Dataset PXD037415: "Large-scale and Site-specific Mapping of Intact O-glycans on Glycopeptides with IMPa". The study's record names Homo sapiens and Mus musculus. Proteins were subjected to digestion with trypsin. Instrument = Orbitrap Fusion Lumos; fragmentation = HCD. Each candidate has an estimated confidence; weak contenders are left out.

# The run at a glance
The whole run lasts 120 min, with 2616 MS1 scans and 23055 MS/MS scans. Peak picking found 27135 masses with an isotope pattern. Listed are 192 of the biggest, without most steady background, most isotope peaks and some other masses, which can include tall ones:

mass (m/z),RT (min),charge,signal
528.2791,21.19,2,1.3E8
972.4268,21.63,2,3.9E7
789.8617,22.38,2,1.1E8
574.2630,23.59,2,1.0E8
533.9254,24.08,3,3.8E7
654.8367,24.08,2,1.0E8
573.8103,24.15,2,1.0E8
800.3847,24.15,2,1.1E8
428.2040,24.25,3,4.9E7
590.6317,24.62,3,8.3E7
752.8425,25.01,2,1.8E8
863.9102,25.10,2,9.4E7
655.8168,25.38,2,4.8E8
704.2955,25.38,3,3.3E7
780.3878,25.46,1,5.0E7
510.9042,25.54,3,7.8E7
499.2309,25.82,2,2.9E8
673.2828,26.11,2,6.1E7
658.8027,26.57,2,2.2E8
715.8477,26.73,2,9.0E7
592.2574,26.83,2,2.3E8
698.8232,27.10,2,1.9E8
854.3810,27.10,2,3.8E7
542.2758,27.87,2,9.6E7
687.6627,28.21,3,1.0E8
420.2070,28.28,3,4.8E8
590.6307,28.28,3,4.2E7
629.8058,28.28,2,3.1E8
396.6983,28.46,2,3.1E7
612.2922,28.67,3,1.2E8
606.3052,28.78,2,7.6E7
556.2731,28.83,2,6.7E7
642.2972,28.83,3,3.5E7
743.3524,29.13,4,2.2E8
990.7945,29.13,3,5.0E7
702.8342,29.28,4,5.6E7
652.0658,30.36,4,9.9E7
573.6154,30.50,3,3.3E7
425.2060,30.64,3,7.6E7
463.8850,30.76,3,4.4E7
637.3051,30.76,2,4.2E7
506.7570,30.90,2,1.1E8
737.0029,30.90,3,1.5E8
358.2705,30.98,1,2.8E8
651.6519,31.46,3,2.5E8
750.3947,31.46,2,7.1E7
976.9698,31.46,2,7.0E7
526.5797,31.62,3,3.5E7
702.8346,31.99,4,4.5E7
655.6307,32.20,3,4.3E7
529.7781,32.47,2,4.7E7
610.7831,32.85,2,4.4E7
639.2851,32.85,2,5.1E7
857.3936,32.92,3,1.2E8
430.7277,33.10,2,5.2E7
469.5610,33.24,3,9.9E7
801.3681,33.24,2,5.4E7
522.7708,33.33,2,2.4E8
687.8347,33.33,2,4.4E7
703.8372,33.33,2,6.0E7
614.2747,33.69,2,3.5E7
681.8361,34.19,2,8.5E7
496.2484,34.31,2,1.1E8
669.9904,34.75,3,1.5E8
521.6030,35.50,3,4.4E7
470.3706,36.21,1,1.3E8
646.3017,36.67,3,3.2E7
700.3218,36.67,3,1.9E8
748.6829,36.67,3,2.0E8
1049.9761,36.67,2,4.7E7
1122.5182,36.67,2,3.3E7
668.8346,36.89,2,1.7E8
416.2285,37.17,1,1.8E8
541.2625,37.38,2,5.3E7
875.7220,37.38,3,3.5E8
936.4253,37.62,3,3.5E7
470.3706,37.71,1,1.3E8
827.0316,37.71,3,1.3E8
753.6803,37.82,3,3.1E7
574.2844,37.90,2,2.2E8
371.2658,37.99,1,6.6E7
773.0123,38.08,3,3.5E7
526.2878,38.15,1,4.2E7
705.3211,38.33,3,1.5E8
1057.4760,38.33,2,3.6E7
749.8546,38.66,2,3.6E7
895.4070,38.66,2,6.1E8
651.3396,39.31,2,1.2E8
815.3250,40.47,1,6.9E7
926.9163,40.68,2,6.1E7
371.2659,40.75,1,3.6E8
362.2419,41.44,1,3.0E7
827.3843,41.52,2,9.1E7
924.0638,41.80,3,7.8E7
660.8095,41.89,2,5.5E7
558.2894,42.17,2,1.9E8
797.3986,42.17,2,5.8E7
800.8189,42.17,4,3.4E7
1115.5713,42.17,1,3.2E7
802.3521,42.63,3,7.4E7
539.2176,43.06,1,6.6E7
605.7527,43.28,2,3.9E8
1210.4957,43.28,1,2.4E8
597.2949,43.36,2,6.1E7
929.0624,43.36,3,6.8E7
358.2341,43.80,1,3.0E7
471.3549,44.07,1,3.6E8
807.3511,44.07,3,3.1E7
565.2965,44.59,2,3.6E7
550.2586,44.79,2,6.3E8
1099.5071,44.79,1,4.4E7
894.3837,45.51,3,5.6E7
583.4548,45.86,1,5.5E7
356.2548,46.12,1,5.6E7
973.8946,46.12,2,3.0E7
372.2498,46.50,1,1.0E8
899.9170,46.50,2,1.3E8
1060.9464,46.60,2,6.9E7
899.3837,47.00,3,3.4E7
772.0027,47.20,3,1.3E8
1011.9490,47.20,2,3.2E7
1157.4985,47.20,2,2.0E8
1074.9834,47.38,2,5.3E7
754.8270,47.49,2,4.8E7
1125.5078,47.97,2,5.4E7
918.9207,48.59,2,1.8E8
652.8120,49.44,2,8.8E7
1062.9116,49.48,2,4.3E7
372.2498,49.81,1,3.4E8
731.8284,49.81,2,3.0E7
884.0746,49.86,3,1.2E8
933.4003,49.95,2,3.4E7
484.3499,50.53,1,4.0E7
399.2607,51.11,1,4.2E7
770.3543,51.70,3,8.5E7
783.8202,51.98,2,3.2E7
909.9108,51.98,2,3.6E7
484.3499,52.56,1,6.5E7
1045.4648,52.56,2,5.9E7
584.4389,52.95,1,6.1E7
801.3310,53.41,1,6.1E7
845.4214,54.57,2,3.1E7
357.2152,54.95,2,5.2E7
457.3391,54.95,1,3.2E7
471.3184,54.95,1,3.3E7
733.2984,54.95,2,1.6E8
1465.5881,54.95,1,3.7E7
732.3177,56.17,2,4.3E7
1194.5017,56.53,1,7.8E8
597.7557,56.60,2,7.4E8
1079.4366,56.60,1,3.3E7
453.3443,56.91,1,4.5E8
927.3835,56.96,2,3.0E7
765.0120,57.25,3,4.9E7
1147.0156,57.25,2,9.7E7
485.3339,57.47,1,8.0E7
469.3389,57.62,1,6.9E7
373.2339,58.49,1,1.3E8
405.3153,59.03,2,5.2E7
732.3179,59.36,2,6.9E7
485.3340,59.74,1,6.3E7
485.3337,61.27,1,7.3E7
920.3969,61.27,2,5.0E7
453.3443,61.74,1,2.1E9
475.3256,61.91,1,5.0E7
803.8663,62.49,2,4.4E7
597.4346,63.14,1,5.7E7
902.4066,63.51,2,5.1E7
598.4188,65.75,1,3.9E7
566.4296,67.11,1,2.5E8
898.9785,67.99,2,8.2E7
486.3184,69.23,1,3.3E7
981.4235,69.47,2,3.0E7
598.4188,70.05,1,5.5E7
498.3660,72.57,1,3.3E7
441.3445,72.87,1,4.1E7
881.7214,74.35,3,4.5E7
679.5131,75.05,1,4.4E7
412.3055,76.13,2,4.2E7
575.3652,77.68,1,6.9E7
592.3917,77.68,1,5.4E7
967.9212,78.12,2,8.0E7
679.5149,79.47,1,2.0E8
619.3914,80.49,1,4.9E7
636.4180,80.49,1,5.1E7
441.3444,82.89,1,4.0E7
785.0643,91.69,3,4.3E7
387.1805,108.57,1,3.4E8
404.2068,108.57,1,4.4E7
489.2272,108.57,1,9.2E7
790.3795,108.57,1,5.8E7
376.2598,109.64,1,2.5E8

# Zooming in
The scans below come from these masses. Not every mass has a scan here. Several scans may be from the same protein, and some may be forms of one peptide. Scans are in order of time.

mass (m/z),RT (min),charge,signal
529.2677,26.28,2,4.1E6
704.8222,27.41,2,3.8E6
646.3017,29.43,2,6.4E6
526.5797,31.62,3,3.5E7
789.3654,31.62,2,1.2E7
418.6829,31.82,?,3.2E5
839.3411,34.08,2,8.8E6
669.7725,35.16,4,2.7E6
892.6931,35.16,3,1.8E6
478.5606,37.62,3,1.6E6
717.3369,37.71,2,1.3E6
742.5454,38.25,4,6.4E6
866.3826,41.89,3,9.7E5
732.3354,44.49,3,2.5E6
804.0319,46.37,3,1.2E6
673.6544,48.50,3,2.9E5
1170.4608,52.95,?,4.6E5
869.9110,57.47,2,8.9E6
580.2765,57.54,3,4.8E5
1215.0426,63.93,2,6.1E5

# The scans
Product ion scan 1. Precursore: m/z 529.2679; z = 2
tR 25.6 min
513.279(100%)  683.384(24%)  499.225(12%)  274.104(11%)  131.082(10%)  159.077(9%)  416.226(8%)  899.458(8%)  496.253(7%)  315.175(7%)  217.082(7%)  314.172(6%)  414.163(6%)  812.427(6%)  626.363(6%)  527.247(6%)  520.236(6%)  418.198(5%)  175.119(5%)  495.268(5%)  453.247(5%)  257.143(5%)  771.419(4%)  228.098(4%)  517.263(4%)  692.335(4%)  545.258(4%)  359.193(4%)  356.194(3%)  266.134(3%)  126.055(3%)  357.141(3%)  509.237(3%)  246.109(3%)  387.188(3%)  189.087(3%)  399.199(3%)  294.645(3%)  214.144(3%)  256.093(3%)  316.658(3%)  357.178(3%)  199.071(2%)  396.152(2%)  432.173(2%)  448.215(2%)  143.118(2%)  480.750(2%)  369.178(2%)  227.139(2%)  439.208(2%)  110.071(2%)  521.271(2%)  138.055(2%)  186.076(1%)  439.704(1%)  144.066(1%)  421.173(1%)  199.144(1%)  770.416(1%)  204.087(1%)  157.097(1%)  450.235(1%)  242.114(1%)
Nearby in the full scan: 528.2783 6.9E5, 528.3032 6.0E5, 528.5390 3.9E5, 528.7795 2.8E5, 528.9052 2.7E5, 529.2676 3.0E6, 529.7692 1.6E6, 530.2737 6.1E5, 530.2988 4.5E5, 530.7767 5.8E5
Putative IDs:
* SASEGLPPGSR, 0.99
Source protein: 2',3'-cyclic-nucleotide 3'-phosphodiesterase (Cnp, P16330, Mus musculus)
Fragment ions:
mz,ion
175.12,y1
416.23,y4
513.28,y5
257.14,y5 2+
626.36,y6
683.38,y7
812.43,y8
899.46,y9
450.24,y9 2+
159.08,b2
246.11,b3
432.17,b5
545.26,b6
399.20,y4-NH3
495.27,y5-H2O
496.25,y5-NH3
228.10,b3-H2O
357.14,b4-H2O
414.16,b5-H2O
527.25,b6-H2O
131.08,a2
517.26,a6
189.09,internal SE-CO
199.07,internal SE-H2O
217.08,internal SE
242.11,internal PGS
256.09,internal SEG-H2O
274.10,internal SEG
387.19,internal SEGL

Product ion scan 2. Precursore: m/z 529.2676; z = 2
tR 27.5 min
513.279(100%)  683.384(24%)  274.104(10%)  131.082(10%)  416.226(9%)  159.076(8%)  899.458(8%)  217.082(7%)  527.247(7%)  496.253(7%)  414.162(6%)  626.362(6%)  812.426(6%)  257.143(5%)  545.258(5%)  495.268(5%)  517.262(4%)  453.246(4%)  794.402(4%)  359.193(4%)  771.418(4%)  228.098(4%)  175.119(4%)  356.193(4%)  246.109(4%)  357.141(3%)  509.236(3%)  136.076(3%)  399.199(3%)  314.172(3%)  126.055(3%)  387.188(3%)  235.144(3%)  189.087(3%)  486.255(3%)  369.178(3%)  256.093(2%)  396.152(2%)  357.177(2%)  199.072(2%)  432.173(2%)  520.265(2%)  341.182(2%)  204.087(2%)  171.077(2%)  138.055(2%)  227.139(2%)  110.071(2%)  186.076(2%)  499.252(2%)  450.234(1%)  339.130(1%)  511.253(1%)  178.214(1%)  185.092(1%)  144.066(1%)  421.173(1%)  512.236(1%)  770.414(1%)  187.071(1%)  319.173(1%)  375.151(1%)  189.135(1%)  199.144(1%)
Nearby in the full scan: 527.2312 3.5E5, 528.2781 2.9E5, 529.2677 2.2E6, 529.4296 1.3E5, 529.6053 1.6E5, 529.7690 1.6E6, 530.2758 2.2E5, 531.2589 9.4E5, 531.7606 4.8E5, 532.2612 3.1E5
The same precursor as scan 1, but 2 min later. Shared peaks include scan 1's y4, y5, y5 2+, y6, y7, y8, y9 and y9 2+.
Putative IDs:
* SASEGLPPGSR, 0.99
Source protein: 2',3'-cyclic-nucleotide 3'-phosphodiesterase (Cnp, P16330, Mus musculus)
Fragment ions:
mz,ion
175.12,y1
319.17,y3
416.23,y4
513.28,y5
257.14,y5 2+
626.36,y6
683.38,y7
812.43,y8
899.46,y9
450.23,y9 2+
159.08,b2
246.11,b3
375.15,b4
432.17,b5
545.26,b6
399.20,y4-NH3
495.27,y5-H2O
496.25,y5-NH3
228.10,b3-H2O
357.14,b4-H2O
414.16,b5-H2O
527.25,b6-H2O
131.08,a2
517.26,a6
520.27,parent-H2O 2+
187.07,internal EG
189.09,internal SE-CO
199.07,internal SE-H2O
217.08,internal SE
256.09,internal SEG-H2O
274.10,internal SEG
387.19,internal SEGL

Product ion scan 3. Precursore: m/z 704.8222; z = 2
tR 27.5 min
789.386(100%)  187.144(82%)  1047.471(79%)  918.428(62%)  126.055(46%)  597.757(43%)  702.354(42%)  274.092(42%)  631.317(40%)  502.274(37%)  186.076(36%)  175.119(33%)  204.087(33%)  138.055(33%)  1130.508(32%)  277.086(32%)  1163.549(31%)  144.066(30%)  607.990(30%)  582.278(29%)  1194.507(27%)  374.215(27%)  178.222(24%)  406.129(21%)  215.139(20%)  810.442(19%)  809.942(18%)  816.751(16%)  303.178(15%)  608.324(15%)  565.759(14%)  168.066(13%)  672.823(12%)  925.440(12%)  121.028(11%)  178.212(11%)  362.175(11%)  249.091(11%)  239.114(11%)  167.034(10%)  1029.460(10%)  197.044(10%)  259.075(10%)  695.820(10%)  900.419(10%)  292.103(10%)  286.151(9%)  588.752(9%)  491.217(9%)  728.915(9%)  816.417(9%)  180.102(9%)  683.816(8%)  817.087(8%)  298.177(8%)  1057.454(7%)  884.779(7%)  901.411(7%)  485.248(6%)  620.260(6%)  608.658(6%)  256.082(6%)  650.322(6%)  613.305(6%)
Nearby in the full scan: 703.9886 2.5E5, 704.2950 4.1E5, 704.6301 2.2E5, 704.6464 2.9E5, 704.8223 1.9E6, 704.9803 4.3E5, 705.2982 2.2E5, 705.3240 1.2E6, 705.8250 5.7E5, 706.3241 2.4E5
Putative IDs:
* TLM[Oxidation]EESAEQAQR, 0.99
Source protein: Dynamin-1 (DNM1, Q05193, Homo sapiens) (or a close relative)
Fragment ions:
mz,ion
175.12,y1
303.18,y2
374.22,y3
502.27,y4
631.32,y5
702.35,y6
789.39,y7
918.43,y8
1047.47,y9
1194.51,y10
597.76,y10 2+
215.14,b2
362.18,b3
491.22,b4
620.26,b5
286.15,y2-NH3
485.25,y4-NH3
613.31,y5-H2O
900.42,y8-H2O
1029.46,y9-H2O
1130.51,y10-CH4SO
565.76,y10-CH4SO 2+
588.75,y10-H2O 2+
298.18,b3-CH4SO
187.14,a2
672.82,parent-CH4SO 2+
695.82,parent-H2O 2+
249.09,internal M[Oxidation]E-CO
259.08,internal M[Oxidation]E-H2O
277.09,internal M[Oxidation]E
406.13,internal M[Oxidation]EE
901.41,y8-H2O iso1

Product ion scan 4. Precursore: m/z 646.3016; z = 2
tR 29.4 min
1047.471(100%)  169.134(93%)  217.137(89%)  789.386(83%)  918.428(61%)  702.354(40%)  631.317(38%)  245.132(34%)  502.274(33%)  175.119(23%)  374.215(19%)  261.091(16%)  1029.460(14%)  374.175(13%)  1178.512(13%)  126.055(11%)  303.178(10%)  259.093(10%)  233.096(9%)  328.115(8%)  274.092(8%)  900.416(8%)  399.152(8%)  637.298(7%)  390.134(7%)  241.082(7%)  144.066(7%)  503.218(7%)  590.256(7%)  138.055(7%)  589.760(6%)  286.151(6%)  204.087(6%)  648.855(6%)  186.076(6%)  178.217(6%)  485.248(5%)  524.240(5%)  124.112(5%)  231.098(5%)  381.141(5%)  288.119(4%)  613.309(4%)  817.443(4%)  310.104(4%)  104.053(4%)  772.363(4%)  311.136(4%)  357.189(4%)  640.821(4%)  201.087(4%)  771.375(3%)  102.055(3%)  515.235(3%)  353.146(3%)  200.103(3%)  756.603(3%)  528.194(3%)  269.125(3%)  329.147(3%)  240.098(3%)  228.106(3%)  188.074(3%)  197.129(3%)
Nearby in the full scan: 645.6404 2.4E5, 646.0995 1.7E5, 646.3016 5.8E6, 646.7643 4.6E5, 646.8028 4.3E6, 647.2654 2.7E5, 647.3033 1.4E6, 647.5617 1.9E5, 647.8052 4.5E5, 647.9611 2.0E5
Relative to scan 3, this peptide measures about 117.04 Da lighter. The peaks in common include scan 3's y2, y3, y4, y5, y6, y7, y8 and y9. Moved by the same mass: that scan's b3 to 245.13 (b2 here), b4 to 374.18 (b3 here), b5 to 503.22 (b4 here).
Putative IDs:
* LMEESAEQAQR, 0.99
Source protein: Dynamin-1 (DNM1, Q05193, Homo sapiens) (or a close relative)
Fragment ions:
mz,ion
175.12,y1
303.18,y2
374.22,y3
502.27,y4
631.32,y5
702.35,y6
789.39,y7
918.43,y8
1047.47,y9
524.24,y9 2+
1178.51,y10
589.76,y10 2+
245.13,b2
374.18,b3
503.22,b4
590.26,b5
286.15,y2-NH3
357.19,y3-NH3
485.25,y4-NH3
613.31,y5-H2O
771.38,y7-H2O
772.36,y7-NH3
900.42,y8-H2O
1029.46,y9-H2O
515.24,y9-H2O 2+
217.14,a2
637.30,parent-H2O 2+
200.10,internal QA
201.09,internal AE
231.10,internal EE-CO
233.10,internal ME-CO
241.08,internal EE-H2O
259.09,internal EE
261.09,internal ME
288.12,internal ESA
311.14,internal AEQ-H2O
329.15,internal AEQ
390.13,internal MEE
102.06,imm. E
104.05,imm. M

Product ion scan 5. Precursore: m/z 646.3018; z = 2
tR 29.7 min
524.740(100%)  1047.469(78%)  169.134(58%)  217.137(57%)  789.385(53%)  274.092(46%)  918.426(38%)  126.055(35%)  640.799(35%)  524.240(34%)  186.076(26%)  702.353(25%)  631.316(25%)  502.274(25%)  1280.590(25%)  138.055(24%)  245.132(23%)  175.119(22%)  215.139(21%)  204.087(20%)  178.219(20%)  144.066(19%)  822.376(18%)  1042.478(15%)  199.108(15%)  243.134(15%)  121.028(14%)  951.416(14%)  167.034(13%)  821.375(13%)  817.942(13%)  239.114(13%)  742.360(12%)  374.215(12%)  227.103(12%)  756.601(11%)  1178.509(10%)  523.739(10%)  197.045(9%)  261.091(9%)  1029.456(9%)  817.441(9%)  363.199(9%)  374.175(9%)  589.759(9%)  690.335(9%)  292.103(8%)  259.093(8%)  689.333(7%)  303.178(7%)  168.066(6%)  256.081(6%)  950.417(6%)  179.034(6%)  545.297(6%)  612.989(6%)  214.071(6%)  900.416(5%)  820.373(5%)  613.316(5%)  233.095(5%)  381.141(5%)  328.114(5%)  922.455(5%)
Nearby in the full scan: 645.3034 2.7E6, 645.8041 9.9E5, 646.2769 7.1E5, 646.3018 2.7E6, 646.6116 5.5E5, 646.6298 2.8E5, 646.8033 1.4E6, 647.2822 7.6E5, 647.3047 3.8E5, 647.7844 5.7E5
Same precursor as scan 4 and at about the same time. Shared peaks include scan 4's y5, y6, y7, y8, y9, y9 2+, y10 and y10 2+.
Putative IDs:
* LMEESAEQAQR, 0.99
Source protein: Dynamin-1 (DNM1, Q05193, Homo sapiens) (or a close relative)
Fragment ions:
mz,ion
175.12,y1
303.18,y2
374.22,y3
502.27,y4
631.32,y5
702.35,y6
789.39,y7
918.43,y8
1047.47,y9
524.24,y9 2+
1178.51,y10
589.76,y10 2+
245.13,b2
374.18,b3
900.42,y8-H2O
1029.46,y9-H2O
217.14,a2

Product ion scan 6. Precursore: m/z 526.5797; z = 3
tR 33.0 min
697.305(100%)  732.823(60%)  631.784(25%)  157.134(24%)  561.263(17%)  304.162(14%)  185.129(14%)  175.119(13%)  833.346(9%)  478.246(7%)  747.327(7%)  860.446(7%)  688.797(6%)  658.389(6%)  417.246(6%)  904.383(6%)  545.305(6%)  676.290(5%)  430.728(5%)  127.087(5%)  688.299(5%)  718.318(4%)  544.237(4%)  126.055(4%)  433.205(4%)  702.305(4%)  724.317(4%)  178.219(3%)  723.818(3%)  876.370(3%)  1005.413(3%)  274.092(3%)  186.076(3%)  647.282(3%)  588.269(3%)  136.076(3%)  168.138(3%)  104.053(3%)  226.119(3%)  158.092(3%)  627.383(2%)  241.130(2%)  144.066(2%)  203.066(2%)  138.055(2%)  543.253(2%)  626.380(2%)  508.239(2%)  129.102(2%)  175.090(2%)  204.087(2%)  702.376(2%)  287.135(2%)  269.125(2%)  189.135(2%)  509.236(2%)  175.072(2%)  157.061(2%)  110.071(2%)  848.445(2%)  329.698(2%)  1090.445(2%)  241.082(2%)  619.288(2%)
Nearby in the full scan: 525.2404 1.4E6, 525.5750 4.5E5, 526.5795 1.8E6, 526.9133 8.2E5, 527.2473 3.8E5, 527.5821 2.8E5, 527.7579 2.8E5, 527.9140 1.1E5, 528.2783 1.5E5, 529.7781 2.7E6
Putative IDs:
* TGSYHGDSDLQLER, 0.90
Source protein: Tubulin beta-2A chain (TUBB2A, Q13885, Homo sapiens) (or a close relative)
Fragment ions:
mz,ion
175.12,y1
304.16,y2
417.25,y3
545.31,y4
658.39,y5
329.70,y5 2+
860.45,y7
430.73,y7 2+
702.31,b13 2+
158.09,y1-NH3
287.14,y2-NH3
508.24,y9-NH3 2+
110.07,imm. H
136.08,imm. Y

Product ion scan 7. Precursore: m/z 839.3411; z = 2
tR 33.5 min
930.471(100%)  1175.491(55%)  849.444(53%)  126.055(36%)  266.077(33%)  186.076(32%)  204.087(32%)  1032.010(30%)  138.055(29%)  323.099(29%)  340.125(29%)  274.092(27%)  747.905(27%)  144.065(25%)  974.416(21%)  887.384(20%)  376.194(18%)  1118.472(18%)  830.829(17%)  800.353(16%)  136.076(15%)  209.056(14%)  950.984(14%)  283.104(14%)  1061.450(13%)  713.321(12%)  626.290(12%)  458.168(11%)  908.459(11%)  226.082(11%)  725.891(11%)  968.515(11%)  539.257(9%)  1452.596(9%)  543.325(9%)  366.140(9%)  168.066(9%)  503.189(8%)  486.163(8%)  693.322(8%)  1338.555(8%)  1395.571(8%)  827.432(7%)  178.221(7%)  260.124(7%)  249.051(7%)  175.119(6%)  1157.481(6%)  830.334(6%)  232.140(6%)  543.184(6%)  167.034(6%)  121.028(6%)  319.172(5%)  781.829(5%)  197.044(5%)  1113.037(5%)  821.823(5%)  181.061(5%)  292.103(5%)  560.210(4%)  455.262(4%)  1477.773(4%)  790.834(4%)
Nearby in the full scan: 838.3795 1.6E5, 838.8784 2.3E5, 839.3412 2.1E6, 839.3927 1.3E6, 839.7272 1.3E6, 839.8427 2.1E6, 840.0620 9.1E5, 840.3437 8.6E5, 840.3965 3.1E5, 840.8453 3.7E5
Putative IDs:
* N[Ammonia-loss]QGGYGGSSSSSSYGSGR, 0.50
* NQ[Ammonia-loss]GGYGGSSSSSSYGSGR, 0.25
Source protein: Heterogeneous nuclear ribonucleoprotein A1 (HNRNPA1, P09651, Homo sapiens) (or a close relative), if the peptide is right
Fragment ions, assuming the first:
mz,ion
175.12,y1
232.14,y2
319.17,y3
376.19,y4
539.26,y5
626.29,y6
713.32,y7
800.35,y8
887.38,y9
974.42,y10
1061.45,y11
1118.47,y12
1175.49,y13
1338.56,y14
1395.57,y15
1452.60,y16
790.83,y17 2+
226.08,b2
283.10,b3
340.13,b4
503.19,b5
560.21,b6
1157.48,y13-H2O
781.83,y17-H2O 2+
209.06,b2-NH3
266.08,b3-NH3
323.10,b4-NH3
486.16,b5-NH3
543.18,b6-NH3
830.33,parent-H2O 2+
830.83,parent-NH3 2+
136.08,imm. Y

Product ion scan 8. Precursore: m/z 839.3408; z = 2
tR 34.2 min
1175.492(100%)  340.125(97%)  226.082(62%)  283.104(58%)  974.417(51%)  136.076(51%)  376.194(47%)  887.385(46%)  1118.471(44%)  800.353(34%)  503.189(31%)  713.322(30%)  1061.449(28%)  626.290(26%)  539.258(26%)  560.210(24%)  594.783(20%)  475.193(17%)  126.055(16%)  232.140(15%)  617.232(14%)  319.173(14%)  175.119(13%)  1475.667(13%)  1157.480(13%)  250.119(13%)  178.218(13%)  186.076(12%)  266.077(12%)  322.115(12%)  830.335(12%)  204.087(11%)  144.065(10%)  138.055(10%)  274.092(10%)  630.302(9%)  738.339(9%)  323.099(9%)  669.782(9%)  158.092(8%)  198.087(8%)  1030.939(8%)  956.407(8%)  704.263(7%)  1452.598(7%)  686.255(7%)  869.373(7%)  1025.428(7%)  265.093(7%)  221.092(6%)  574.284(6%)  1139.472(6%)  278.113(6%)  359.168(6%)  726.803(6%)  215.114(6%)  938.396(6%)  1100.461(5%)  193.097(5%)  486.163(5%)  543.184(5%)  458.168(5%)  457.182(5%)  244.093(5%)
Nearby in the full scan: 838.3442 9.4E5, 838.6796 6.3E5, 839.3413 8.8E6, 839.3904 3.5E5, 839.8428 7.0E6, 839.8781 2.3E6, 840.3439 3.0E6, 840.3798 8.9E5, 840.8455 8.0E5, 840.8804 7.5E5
Putative IDs:
* NQ[Ammonia-loss]GGYGGSSSSSSYGSGR, 0.35
* N[Ammonia-loss]QGGYGGSSSSSSYGSGR, 0.35
Source protein: Heterogeneous nuclear ribonucleoprotein A1 (HNRNPA1, P09651, Homo sapiens) (or a close relative), if the peptide is right
Fragment ions, assuming the first:
mz,ion
175.12,y1
232.14,y2
319.17,y3
376.19,y4
539.26,y5
626.29,y6
713.32,y7
800.35,y8
887.39,y9
974.42,y10
1061.45,y11
1118.47,y12
1175.49,y13
669.78,y14 2+
1452.60,y16
726.80,y16 2+
226.08,b2
283.10,b3
340.13,b4
503.19,b5
560.21,b6
617.23,b7
704.26,b8
158.09,y1-NH3
215.11,y2-NH3
359.17,y4-NH3
869.37,y9-H2O
956.41,y10-H2O
1100.46,y12-H2O
1157.48,y13-H2O
265.09,b3-H2O
266.08,b3-NH3
322.12,b4-H2O
323.10,b4-NH3
486.16,b5-NH3
543.18,b6-NH3
686.26,b8-H2O
198.09,a2
475.19,a5
830.34,parent-H2O 2+
193.10,internal GY-CO
221.09,internal GY
278.11,internal GGY
136.08,imm. Y

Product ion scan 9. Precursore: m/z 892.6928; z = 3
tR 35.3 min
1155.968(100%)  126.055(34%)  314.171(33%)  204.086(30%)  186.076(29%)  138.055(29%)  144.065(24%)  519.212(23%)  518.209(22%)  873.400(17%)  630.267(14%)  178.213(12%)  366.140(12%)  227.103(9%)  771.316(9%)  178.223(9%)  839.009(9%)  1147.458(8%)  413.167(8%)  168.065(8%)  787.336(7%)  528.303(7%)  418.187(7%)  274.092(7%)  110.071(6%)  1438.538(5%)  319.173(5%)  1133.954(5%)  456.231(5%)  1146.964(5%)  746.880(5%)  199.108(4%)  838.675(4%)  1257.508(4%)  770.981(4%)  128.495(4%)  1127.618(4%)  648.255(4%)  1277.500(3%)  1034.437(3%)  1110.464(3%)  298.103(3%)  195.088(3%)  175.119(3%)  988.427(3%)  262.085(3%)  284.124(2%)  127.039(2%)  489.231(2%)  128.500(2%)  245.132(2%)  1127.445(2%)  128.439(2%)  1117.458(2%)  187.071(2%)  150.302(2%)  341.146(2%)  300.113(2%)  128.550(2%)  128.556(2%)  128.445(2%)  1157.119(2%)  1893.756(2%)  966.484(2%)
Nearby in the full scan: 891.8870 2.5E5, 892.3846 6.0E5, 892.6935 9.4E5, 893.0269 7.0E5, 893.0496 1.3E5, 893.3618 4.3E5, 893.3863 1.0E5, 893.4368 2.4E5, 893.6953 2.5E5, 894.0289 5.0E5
Putative IDs:
* TC[Carbamidomethyl]RPDQFEC[Carbamidomethyl]EDGSC[Carbamidomethyl]IHGSR + O-linked sugar of composition HexNAc1Hex1 (+365.132 Da) (site open), 0.90
Source protein: Very low-density lipoprotein receptor (VLDLR, P98155, Homo sapiens)
Fragment ions:
mz,ion
175.12,y1
319.17,y3
456.23,y4
873.40,y8
988.43,y9
1277.50,y11
1893.76,y16
262.09,b2
418.19,b3
630.27,b5
1034.44,b8
1438.54,b11
138.06,HexNAc fragment
144.07,HexNAc fragment
168.07,HexNAc-2H2O
186.08,HexNAc-H2O
204.09,HexNAc
366.14,HexHexNAc
770.98,Y0 3+
838.68,Y1 3+
1155.97,Y0 2+
1257.51,Y1 2+
195.09,internal HG
341.15,internal PDQ
110.07,imm. H
771.32,Y0 3+ iso1
839.01,Y1 3+ iso1

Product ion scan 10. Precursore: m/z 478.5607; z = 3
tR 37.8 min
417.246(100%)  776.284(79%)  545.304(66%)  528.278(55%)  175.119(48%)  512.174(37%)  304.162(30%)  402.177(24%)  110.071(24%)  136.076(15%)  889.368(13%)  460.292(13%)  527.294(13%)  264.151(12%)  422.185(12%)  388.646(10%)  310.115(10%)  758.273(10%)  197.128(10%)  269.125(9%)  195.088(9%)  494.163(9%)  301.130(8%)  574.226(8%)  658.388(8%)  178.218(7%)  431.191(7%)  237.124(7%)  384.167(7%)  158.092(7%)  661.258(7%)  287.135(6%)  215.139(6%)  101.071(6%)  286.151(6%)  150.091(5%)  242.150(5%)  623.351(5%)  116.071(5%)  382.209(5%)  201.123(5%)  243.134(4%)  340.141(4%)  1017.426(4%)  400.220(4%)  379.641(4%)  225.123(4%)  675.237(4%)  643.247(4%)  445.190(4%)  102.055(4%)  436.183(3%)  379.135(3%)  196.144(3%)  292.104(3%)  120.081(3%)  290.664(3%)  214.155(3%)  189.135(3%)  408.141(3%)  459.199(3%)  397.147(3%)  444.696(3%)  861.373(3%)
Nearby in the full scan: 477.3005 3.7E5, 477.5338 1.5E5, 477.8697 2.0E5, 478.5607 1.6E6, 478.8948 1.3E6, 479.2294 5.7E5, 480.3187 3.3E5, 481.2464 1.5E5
Putative IDs:
* TYHGDSDLQLER, 0.99
Source protein: Tubulin beta-4A chain (TUBB4A, P04350, Homo sapiens) (or a close relative)
Fragment ions:
mz,ion
175.12,y1
304.16,y2
417.25,y3
545.30,y4
658.39,y5
402.18,b3
459.20,b4
574.23,b5
661.26,b6
776.28,b7
388.65,b7 2+
889.37,b8
445.19,b8 2+
1017.43,b9
158.09,y1-NH3
286.15,y2-H2O
287.14,y2-NH3
400.22,y3-NH3
527.29,y4-H2O
528.28,y4-NH3
264.15,y4-H2O 2+
384.17,b3-H2O
643.25,b6-H2O
758.27,b7-H2O
379.64,b7-H2O 2+
436.18,b8-H2O 2+
237.12,a2
861.37,a8
195.09,internal HG
214.16,internal LQ-CO
215.14,internal LE-CO
225.12,internal LE-H2O
242.15,internal LQ
243.13,internal LE
301.13,internal YH
310.12,internal HGD
397.15,internal HGDS
101.07,imm. Q
102.06,imm. E
110.07,imm. H
136.08,imm. Y

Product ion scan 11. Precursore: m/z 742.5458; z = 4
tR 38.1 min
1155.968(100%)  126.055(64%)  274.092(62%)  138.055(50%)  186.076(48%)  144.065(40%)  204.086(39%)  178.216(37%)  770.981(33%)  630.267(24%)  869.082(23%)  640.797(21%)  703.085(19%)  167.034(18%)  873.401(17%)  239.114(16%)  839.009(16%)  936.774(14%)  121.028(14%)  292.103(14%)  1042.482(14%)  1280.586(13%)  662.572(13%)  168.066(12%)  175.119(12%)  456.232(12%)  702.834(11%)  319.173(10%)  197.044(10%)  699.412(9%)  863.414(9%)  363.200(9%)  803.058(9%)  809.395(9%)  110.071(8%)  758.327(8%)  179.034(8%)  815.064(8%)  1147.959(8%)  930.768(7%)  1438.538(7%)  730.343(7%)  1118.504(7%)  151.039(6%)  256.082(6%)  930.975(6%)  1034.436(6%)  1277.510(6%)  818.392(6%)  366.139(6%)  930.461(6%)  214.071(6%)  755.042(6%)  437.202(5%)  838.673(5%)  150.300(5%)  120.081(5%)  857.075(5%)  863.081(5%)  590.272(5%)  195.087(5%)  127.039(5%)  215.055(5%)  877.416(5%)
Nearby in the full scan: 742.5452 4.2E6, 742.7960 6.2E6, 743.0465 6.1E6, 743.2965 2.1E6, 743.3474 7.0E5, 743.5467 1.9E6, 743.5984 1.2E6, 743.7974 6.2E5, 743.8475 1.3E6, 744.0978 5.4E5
Putative IDs: unidentified

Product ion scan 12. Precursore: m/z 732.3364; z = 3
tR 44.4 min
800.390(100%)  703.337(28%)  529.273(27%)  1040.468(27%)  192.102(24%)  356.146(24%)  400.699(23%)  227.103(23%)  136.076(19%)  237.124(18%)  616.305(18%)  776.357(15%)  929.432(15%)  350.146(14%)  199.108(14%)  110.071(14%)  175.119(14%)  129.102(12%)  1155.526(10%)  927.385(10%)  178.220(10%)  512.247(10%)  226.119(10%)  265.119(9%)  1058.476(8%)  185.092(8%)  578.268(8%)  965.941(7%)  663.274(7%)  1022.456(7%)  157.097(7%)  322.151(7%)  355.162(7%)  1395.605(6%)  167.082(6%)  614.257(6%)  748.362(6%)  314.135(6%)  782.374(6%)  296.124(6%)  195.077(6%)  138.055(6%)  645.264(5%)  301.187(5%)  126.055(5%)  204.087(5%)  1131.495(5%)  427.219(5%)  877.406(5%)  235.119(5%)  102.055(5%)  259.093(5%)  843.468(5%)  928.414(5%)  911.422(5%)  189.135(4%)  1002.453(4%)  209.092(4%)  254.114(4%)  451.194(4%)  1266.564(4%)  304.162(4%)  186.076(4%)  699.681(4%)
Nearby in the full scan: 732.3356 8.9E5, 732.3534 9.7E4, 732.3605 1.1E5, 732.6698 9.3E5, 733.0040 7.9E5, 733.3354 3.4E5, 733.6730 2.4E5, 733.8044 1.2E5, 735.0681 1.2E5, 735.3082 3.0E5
Putative IDs:
* YTPDHPSELPEEPSSPQER, 0.99
Source protein: Microtubule-associated protein 2 (Map2, P20357, Mus musculus)
Fragment ions:
mz,ion
175.12,y1
304.16,y2
529.27,y4
616.31,y5
703.34,y6
800.39,y7
400.70,y7 2+
929.43,y8
1058.48,y9
1155.53,y10
578.27,y10 2+
965.94,y17 2+
265.12,b2
614.26,b5
927.39,b8
1040.47,b9
1266.56,b11
1395.61,b12
512.25,y4-NH3
782.37,y7-H2O
911.42,y8-H2O
1022.46,b9-H2O
237.12,a2
157.10,internal PS-CO
167.08,internal PS-H2O
185.09,internal PS
199.11,internal TP
209.09,internal PE-H2O
226.12,internal PQ
227.10,internal PE
235.12,internal HP
259.09,internal EE
296.12,internal TPD-H2O
314.14,internal TPD
322.15,internal HPS
350.15,internal PDH
355.16,internal PQE
356.15,internal PEE
427.22,internal PSEL
451.19,internal TPDH
663.27,internal PDHPSE
102.06,imm. E
110.07,imm. H
136.08,imm. Y

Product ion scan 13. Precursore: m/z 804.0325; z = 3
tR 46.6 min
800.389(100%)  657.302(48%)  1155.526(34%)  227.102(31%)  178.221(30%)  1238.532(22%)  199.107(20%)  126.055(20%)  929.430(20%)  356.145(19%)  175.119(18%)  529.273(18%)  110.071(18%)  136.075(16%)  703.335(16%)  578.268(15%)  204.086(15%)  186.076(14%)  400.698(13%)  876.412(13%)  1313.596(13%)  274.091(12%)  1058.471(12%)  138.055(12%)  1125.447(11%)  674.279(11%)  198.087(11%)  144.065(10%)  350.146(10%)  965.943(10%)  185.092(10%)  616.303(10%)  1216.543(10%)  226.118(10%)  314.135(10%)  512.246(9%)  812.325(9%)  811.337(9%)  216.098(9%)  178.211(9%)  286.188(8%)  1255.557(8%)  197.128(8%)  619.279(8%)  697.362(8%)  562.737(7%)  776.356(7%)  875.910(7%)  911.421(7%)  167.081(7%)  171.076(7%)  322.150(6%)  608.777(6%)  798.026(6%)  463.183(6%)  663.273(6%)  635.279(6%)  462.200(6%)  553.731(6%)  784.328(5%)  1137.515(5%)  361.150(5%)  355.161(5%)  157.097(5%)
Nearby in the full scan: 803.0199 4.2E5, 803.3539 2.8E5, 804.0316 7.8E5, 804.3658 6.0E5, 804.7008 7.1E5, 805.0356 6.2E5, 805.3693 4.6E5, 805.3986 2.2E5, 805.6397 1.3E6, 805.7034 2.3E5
Relative to scan 12, this peptide measures about 215.09 Da heavier. The peaks in common include scan 12's y6, y7, y7 2+, y8, y9, y10, y10 2+ and y17 2+. Moved by the same mass: that scan's b9 to 1255.56 (b11 here).
Putative IDs:
* QSYTPDHPSELPEEPSSPQER, 0.99
Source protein: Microtubule-associated protein 2 (Map2, P20357, Mus musculus)
Fragment ions:
mz,ion
175.12,y1
529.27,y4
616.30,y5
703.34,y6
800.39,y7
400.70,y7 2+
929.43,y8
1058.47,y9
1155.53,y10
578.27,y10 2+
965.94,y17 2+
216.10,b2
1255.56,b11
512.25,y4-NH3
911.42,y8-H2O
1137.52,y10-H2O
198.09,b2-H2O
361.15,b3-H2O
462.20,b4-H2O
463.18,b4-NH3
674.28,b6-H2O
811.34,b7-H2O
812.33,b7-NH3
1125.45,b10-NH3
562.74,b10-H2O 2+
1238.53,b11-NH3
619.28,b11-H2O 2+
798.03,parent-H2O 3+
157.10,internal PS-CO
167.08,internal PS-H2O
185.09,internal PS
199.11,internal TP
226.12,internal PQ
227.10,internal PE
314.14,internal TPD
322.15,internal HPS
350.15,internal PDH
355.16,internal PQE
356.15,internal PEE
663.27,internal PDHPSE
110.07,imm. H
136.08,imm. Y

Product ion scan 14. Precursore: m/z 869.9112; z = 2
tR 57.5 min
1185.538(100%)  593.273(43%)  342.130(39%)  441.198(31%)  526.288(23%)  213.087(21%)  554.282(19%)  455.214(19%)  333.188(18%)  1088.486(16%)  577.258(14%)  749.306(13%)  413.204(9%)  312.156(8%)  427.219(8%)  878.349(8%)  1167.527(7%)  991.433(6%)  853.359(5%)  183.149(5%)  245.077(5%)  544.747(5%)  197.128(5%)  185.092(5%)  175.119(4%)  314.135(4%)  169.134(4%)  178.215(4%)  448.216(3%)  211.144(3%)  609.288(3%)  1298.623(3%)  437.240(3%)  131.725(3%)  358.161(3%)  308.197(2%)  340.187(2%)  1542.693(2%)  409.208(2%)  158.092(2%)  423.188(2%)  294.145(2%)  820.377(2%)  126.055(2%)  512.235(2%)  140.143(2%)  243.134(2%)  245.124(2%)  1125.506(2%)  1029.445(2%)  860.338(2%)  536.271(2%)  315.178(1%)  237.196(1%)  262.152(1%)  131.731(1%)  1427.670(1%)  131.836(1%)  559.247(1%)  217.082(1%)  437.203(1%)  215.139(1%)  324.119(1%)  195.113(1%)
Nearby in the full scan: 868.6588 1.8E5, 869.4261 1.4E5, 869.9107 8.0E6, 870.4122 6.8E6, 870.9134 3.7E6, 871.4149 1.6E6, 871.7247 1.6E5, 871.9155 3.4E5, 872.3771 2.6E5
Putative IDs:
* VPDEIPPLEGDEDASR, 0.99
Source protein: Heat shock protein HSP 90-beta (HSP90AB1, P08238, Homo sapiens) (or a close relative)
Fragment ions:
mz,ion
175.12,y1
262.15,y2
333.19,y3
448.22,y4
577.26,y5
749.31,y7
878.35,y8
991.43,y9
1088.49,y10
544.75,y10 2+
1185.54,y11
593.27,y11 2+
1298.62,y12
1427.67,y13
1542.69,y14
820.38,y15 2+
197.13,b2
312.16,b3
441.20,b4
554.28,b5
158.09,y1-NH3
245.12,y2-NH3
315.18,y3-H2O
559.25,y5-H2O
860.34,y8-H2O
1167.53,y11-H2O
294.15,b3-H2O
423.19,b4-H2O
536.27,b5-H2O
169.13,a2
413.20,a4
526.29,a5
183.15,internal IP-CO
185.09,internal PD-CO
195.11,internal PP
211.14,internal IP
213.09,internal PD
215.14,internal EI-CO
217.08,internal DE-CO
243.13,internal EI
245.08,internal DE
308.20,internal IPP
324.12,internal PDE-H2O
340.19,internal EIP
342.13,internal PDE
358.16,internal DEI
437.24,internal EIPP
455.21,internal PDEI
512.24,internal PLEGD
609.29,internal PPLEGD

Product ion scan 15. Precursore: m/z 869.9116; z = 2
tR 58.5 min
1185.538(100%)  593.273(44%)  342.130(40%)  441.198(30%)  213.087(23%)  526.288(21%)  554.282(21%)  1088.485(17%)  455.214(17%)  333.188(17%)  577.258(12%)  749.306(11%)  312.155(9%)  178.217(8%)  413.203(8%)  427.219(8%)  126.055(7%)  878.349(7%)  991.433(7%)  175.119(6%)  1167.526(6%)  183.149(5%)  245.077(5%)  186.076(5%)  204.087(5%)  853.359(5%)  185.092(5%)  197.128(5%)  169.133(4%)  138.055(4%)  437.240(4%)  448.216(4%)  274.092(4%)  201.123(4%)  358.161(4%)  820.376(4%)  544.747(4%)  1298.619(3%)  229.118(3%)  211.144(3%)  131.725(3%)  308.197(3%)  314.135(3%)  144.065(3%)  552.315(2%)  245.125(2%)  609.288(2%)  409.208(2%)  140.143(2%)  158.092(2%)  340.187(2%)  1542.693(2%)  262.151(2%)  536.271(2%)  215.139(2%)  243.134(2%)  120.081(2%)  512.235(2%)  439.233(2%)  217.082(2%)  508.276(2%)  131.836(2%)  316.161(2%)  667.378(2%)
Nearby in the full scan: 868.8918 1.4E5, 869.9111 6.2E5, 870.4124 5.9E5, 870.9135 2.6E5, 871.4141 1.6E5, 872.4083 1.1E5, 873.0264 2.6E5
Same precursor as scan 14. Shared peaks include that scan's y9, y10, y10 2+, y11, y11 2+, y12, y14 and y15 2+.
Putative IDs:
* VPDEIPPLEGDEDASR, 0.99
Source protein: Heat shock protein HSP 90-beta (HSP90AB1, P08238, Homo sapiens) (or a close relative)
Fragment ions:
mz,ion
175.12,y1
262.15,y2
333.19,y3
448.22,y4
577.26,y5
749.31,y7
878.35,y8
991.43,y9
1088.49,y10
544.75,y10 2+
1185.54,y11
593.27,y11 2+
1298.62,y12
1542.69,y14
820.38,y15 2+
197.13,b2
312.16,b3
441.20,b4
554.28,b5
158.09,y1-NH3
245.13,y2-NH3
316.16,y3-NH3
1167.53,y11-H2O
536.27,b5-H2O
169.13,a2
413.20,a4
526.29,a5
183.15,internal IP-CO
185.09,internal PD-CO
211.14,internal IP
213.09,internal PD
215.14,internal EI-CO
217.08,internal DE-CO
243.13,internal EI
245.08,internal DE
308.20,internal IPP
340.19,internal EIP
342.13,internal PDE
358.16,internal DEI
437.24,internal EIPP
455.21,internal PDEI
512.24,internal PLEGD
609.29,internal PPLEGD

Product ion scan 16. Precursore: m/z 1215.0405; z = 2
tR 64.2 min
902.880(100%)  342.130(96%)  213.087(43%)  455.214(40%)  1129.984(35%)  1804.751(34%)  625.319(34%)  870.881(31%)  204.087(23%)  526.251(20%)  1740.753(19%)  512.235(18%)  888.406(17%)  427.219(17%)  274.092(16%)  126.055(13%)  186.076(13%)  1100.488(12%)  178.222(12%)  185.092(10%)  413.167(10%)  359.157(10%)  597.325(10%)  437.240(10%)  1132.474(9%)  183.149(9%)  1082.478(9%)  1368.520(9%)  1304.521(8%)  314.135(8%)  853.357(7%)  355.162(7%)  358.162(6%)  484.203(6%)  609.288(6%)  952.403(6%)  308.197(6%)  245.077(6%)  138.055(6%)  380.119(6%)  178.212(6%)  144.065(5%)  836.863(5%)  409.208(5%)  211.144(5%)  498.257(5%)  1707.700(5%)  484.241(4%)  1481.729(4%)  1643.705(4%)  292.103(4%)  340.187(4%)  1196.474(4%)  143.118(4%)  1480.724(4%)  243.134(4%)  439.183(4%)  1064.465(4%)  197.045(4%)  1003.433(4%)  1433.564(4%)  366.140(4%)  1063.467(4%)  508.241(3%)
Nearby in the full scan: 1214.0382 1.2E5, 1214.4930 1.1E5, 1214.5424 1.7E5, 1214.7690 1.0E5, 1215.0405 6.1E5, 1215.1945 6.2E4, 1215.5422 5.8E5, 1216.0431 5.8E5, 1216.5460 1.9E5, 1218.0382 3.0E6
Putative IDs:
* AVPDEIPPLEGDEDASRM[Oxidation]EEVD, 0.90
Source protein: Heat shock protein HSP 90-beta (HSP90AB1, P08238, Homo sapiens) (or a close relative)
Fragment ions:
mz,ion
952.40,y8
1196.47,y10
1368.52,y12
1707.70,y15
1804.75,y16
902.88,y16 2+
1129.98,y20 2+
512.24,b5
625.32,b6
888.41,y8-CH4SO
1003.43,y9-CH4SO
1132.47,y10-CH4SO
1304.52,y12-CH4SO
1433.56,y13-CH4SO
1643.71,y15-CH4SO
1740.75,y16-CH4SO
870.88,y16-CH4SO 2+
143.12,a2
484.24,a5
597.33,a6
308.20,internal IPP
340.19,internal EIP
342.13,internal PDE
358.16,internal DEI
437.24,internal EIPP
455.21,internal PDEI
609.29,internal PPLEGD

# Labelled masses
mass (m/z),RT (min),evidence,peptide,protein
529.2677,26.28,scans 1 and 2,SASEGLPPGSR,Cnp
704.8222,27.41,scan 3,TLM[Oxidation]EESAEQAQR,DNM1 (or a close relative)
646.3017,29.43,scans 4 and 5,LMEESAEQAQR,DNM1 (or a close relative)
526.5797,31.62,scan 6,TGSYHGDSDLQLER,TUBB2A (or a close relative)
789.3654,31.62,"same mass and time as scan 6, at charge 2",TGSYHGDSDLQLER,TUBB2A (or a close relative)
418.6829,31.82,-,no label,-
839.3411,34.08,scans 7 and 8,N[Ammonia-loss]QGGYGGSSSSSSYGSGR (only a guess),"HNRNPA1 (or a close relative), if the peptide is right"
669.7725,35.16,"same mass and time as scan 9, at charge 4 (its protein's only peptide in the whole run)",TC[Carbamidomethyl]RPDQFEC[Carbamidomethyl]EDGSC[Carbamidomethyl]IHGSR with O-linked sugar of composition HexNAc1Hex1 (+365.132 Da) (unlocalised),VLDLR (rests on one peptide)
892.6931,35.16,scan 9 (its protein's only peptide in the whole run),TC[Carbamidomethyl]RPDQFEC[Carbamidomethyl]EDGSC[Carbamidomethyl]IHGSR + O-linked sugar of composition HexNAc1Hex1 (+365.132 Da) (site open),VLDLR (rests on one peptide)
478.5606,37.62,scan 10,TYHGDSDLQLER,TUBB4A (or a close relative)
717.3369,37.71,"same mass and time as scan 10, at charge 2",TYHGDSDLQLER,TUBB4A (or a close relative)
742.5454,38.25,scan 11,no label,-
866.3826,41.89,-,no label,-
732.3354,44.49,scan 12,YTPDHPSELPEEPSSPQER,Map2
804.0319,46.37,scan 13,QSYTPDHPSELPEEPSSPQER,Map2
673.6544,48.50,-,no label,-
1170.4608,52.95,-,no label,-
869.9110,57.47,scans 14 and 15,VPDEIPPLEGDEDASR,HSP90AB1 (or a close relative)
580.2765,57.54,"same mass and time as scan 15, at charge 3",VPDEIPPLEGDEDASR,HSP90AB1 (or a close relative)
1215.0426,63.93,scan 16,AVPDEIPPLEGDEDASRM[Oxidation]EEVD,HSP90AB1 (or a close relative)

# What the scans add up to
- Scans 3, 4 and 5: 2 peptides of Dynamin-1 (DNM1, Q05193, Homo sapiens). These scans cover residues 713-724 of its 864 residues. Each could also come from a close relative.
- Scans 12 and 13: 2 peptides of Microtubule-associated protein 2 (Map2, P20357, Mus musculus). These scans cover residues 639-659 of its 1828 residues.
- Scans 14, 15 and 16: 2 peptides of Heat shock protein HSP 90-beta (HSP90AB1, P08238, Homo sapiens). These scans cover residues 703-724 of its 724 residues. Each could also come from a close relative.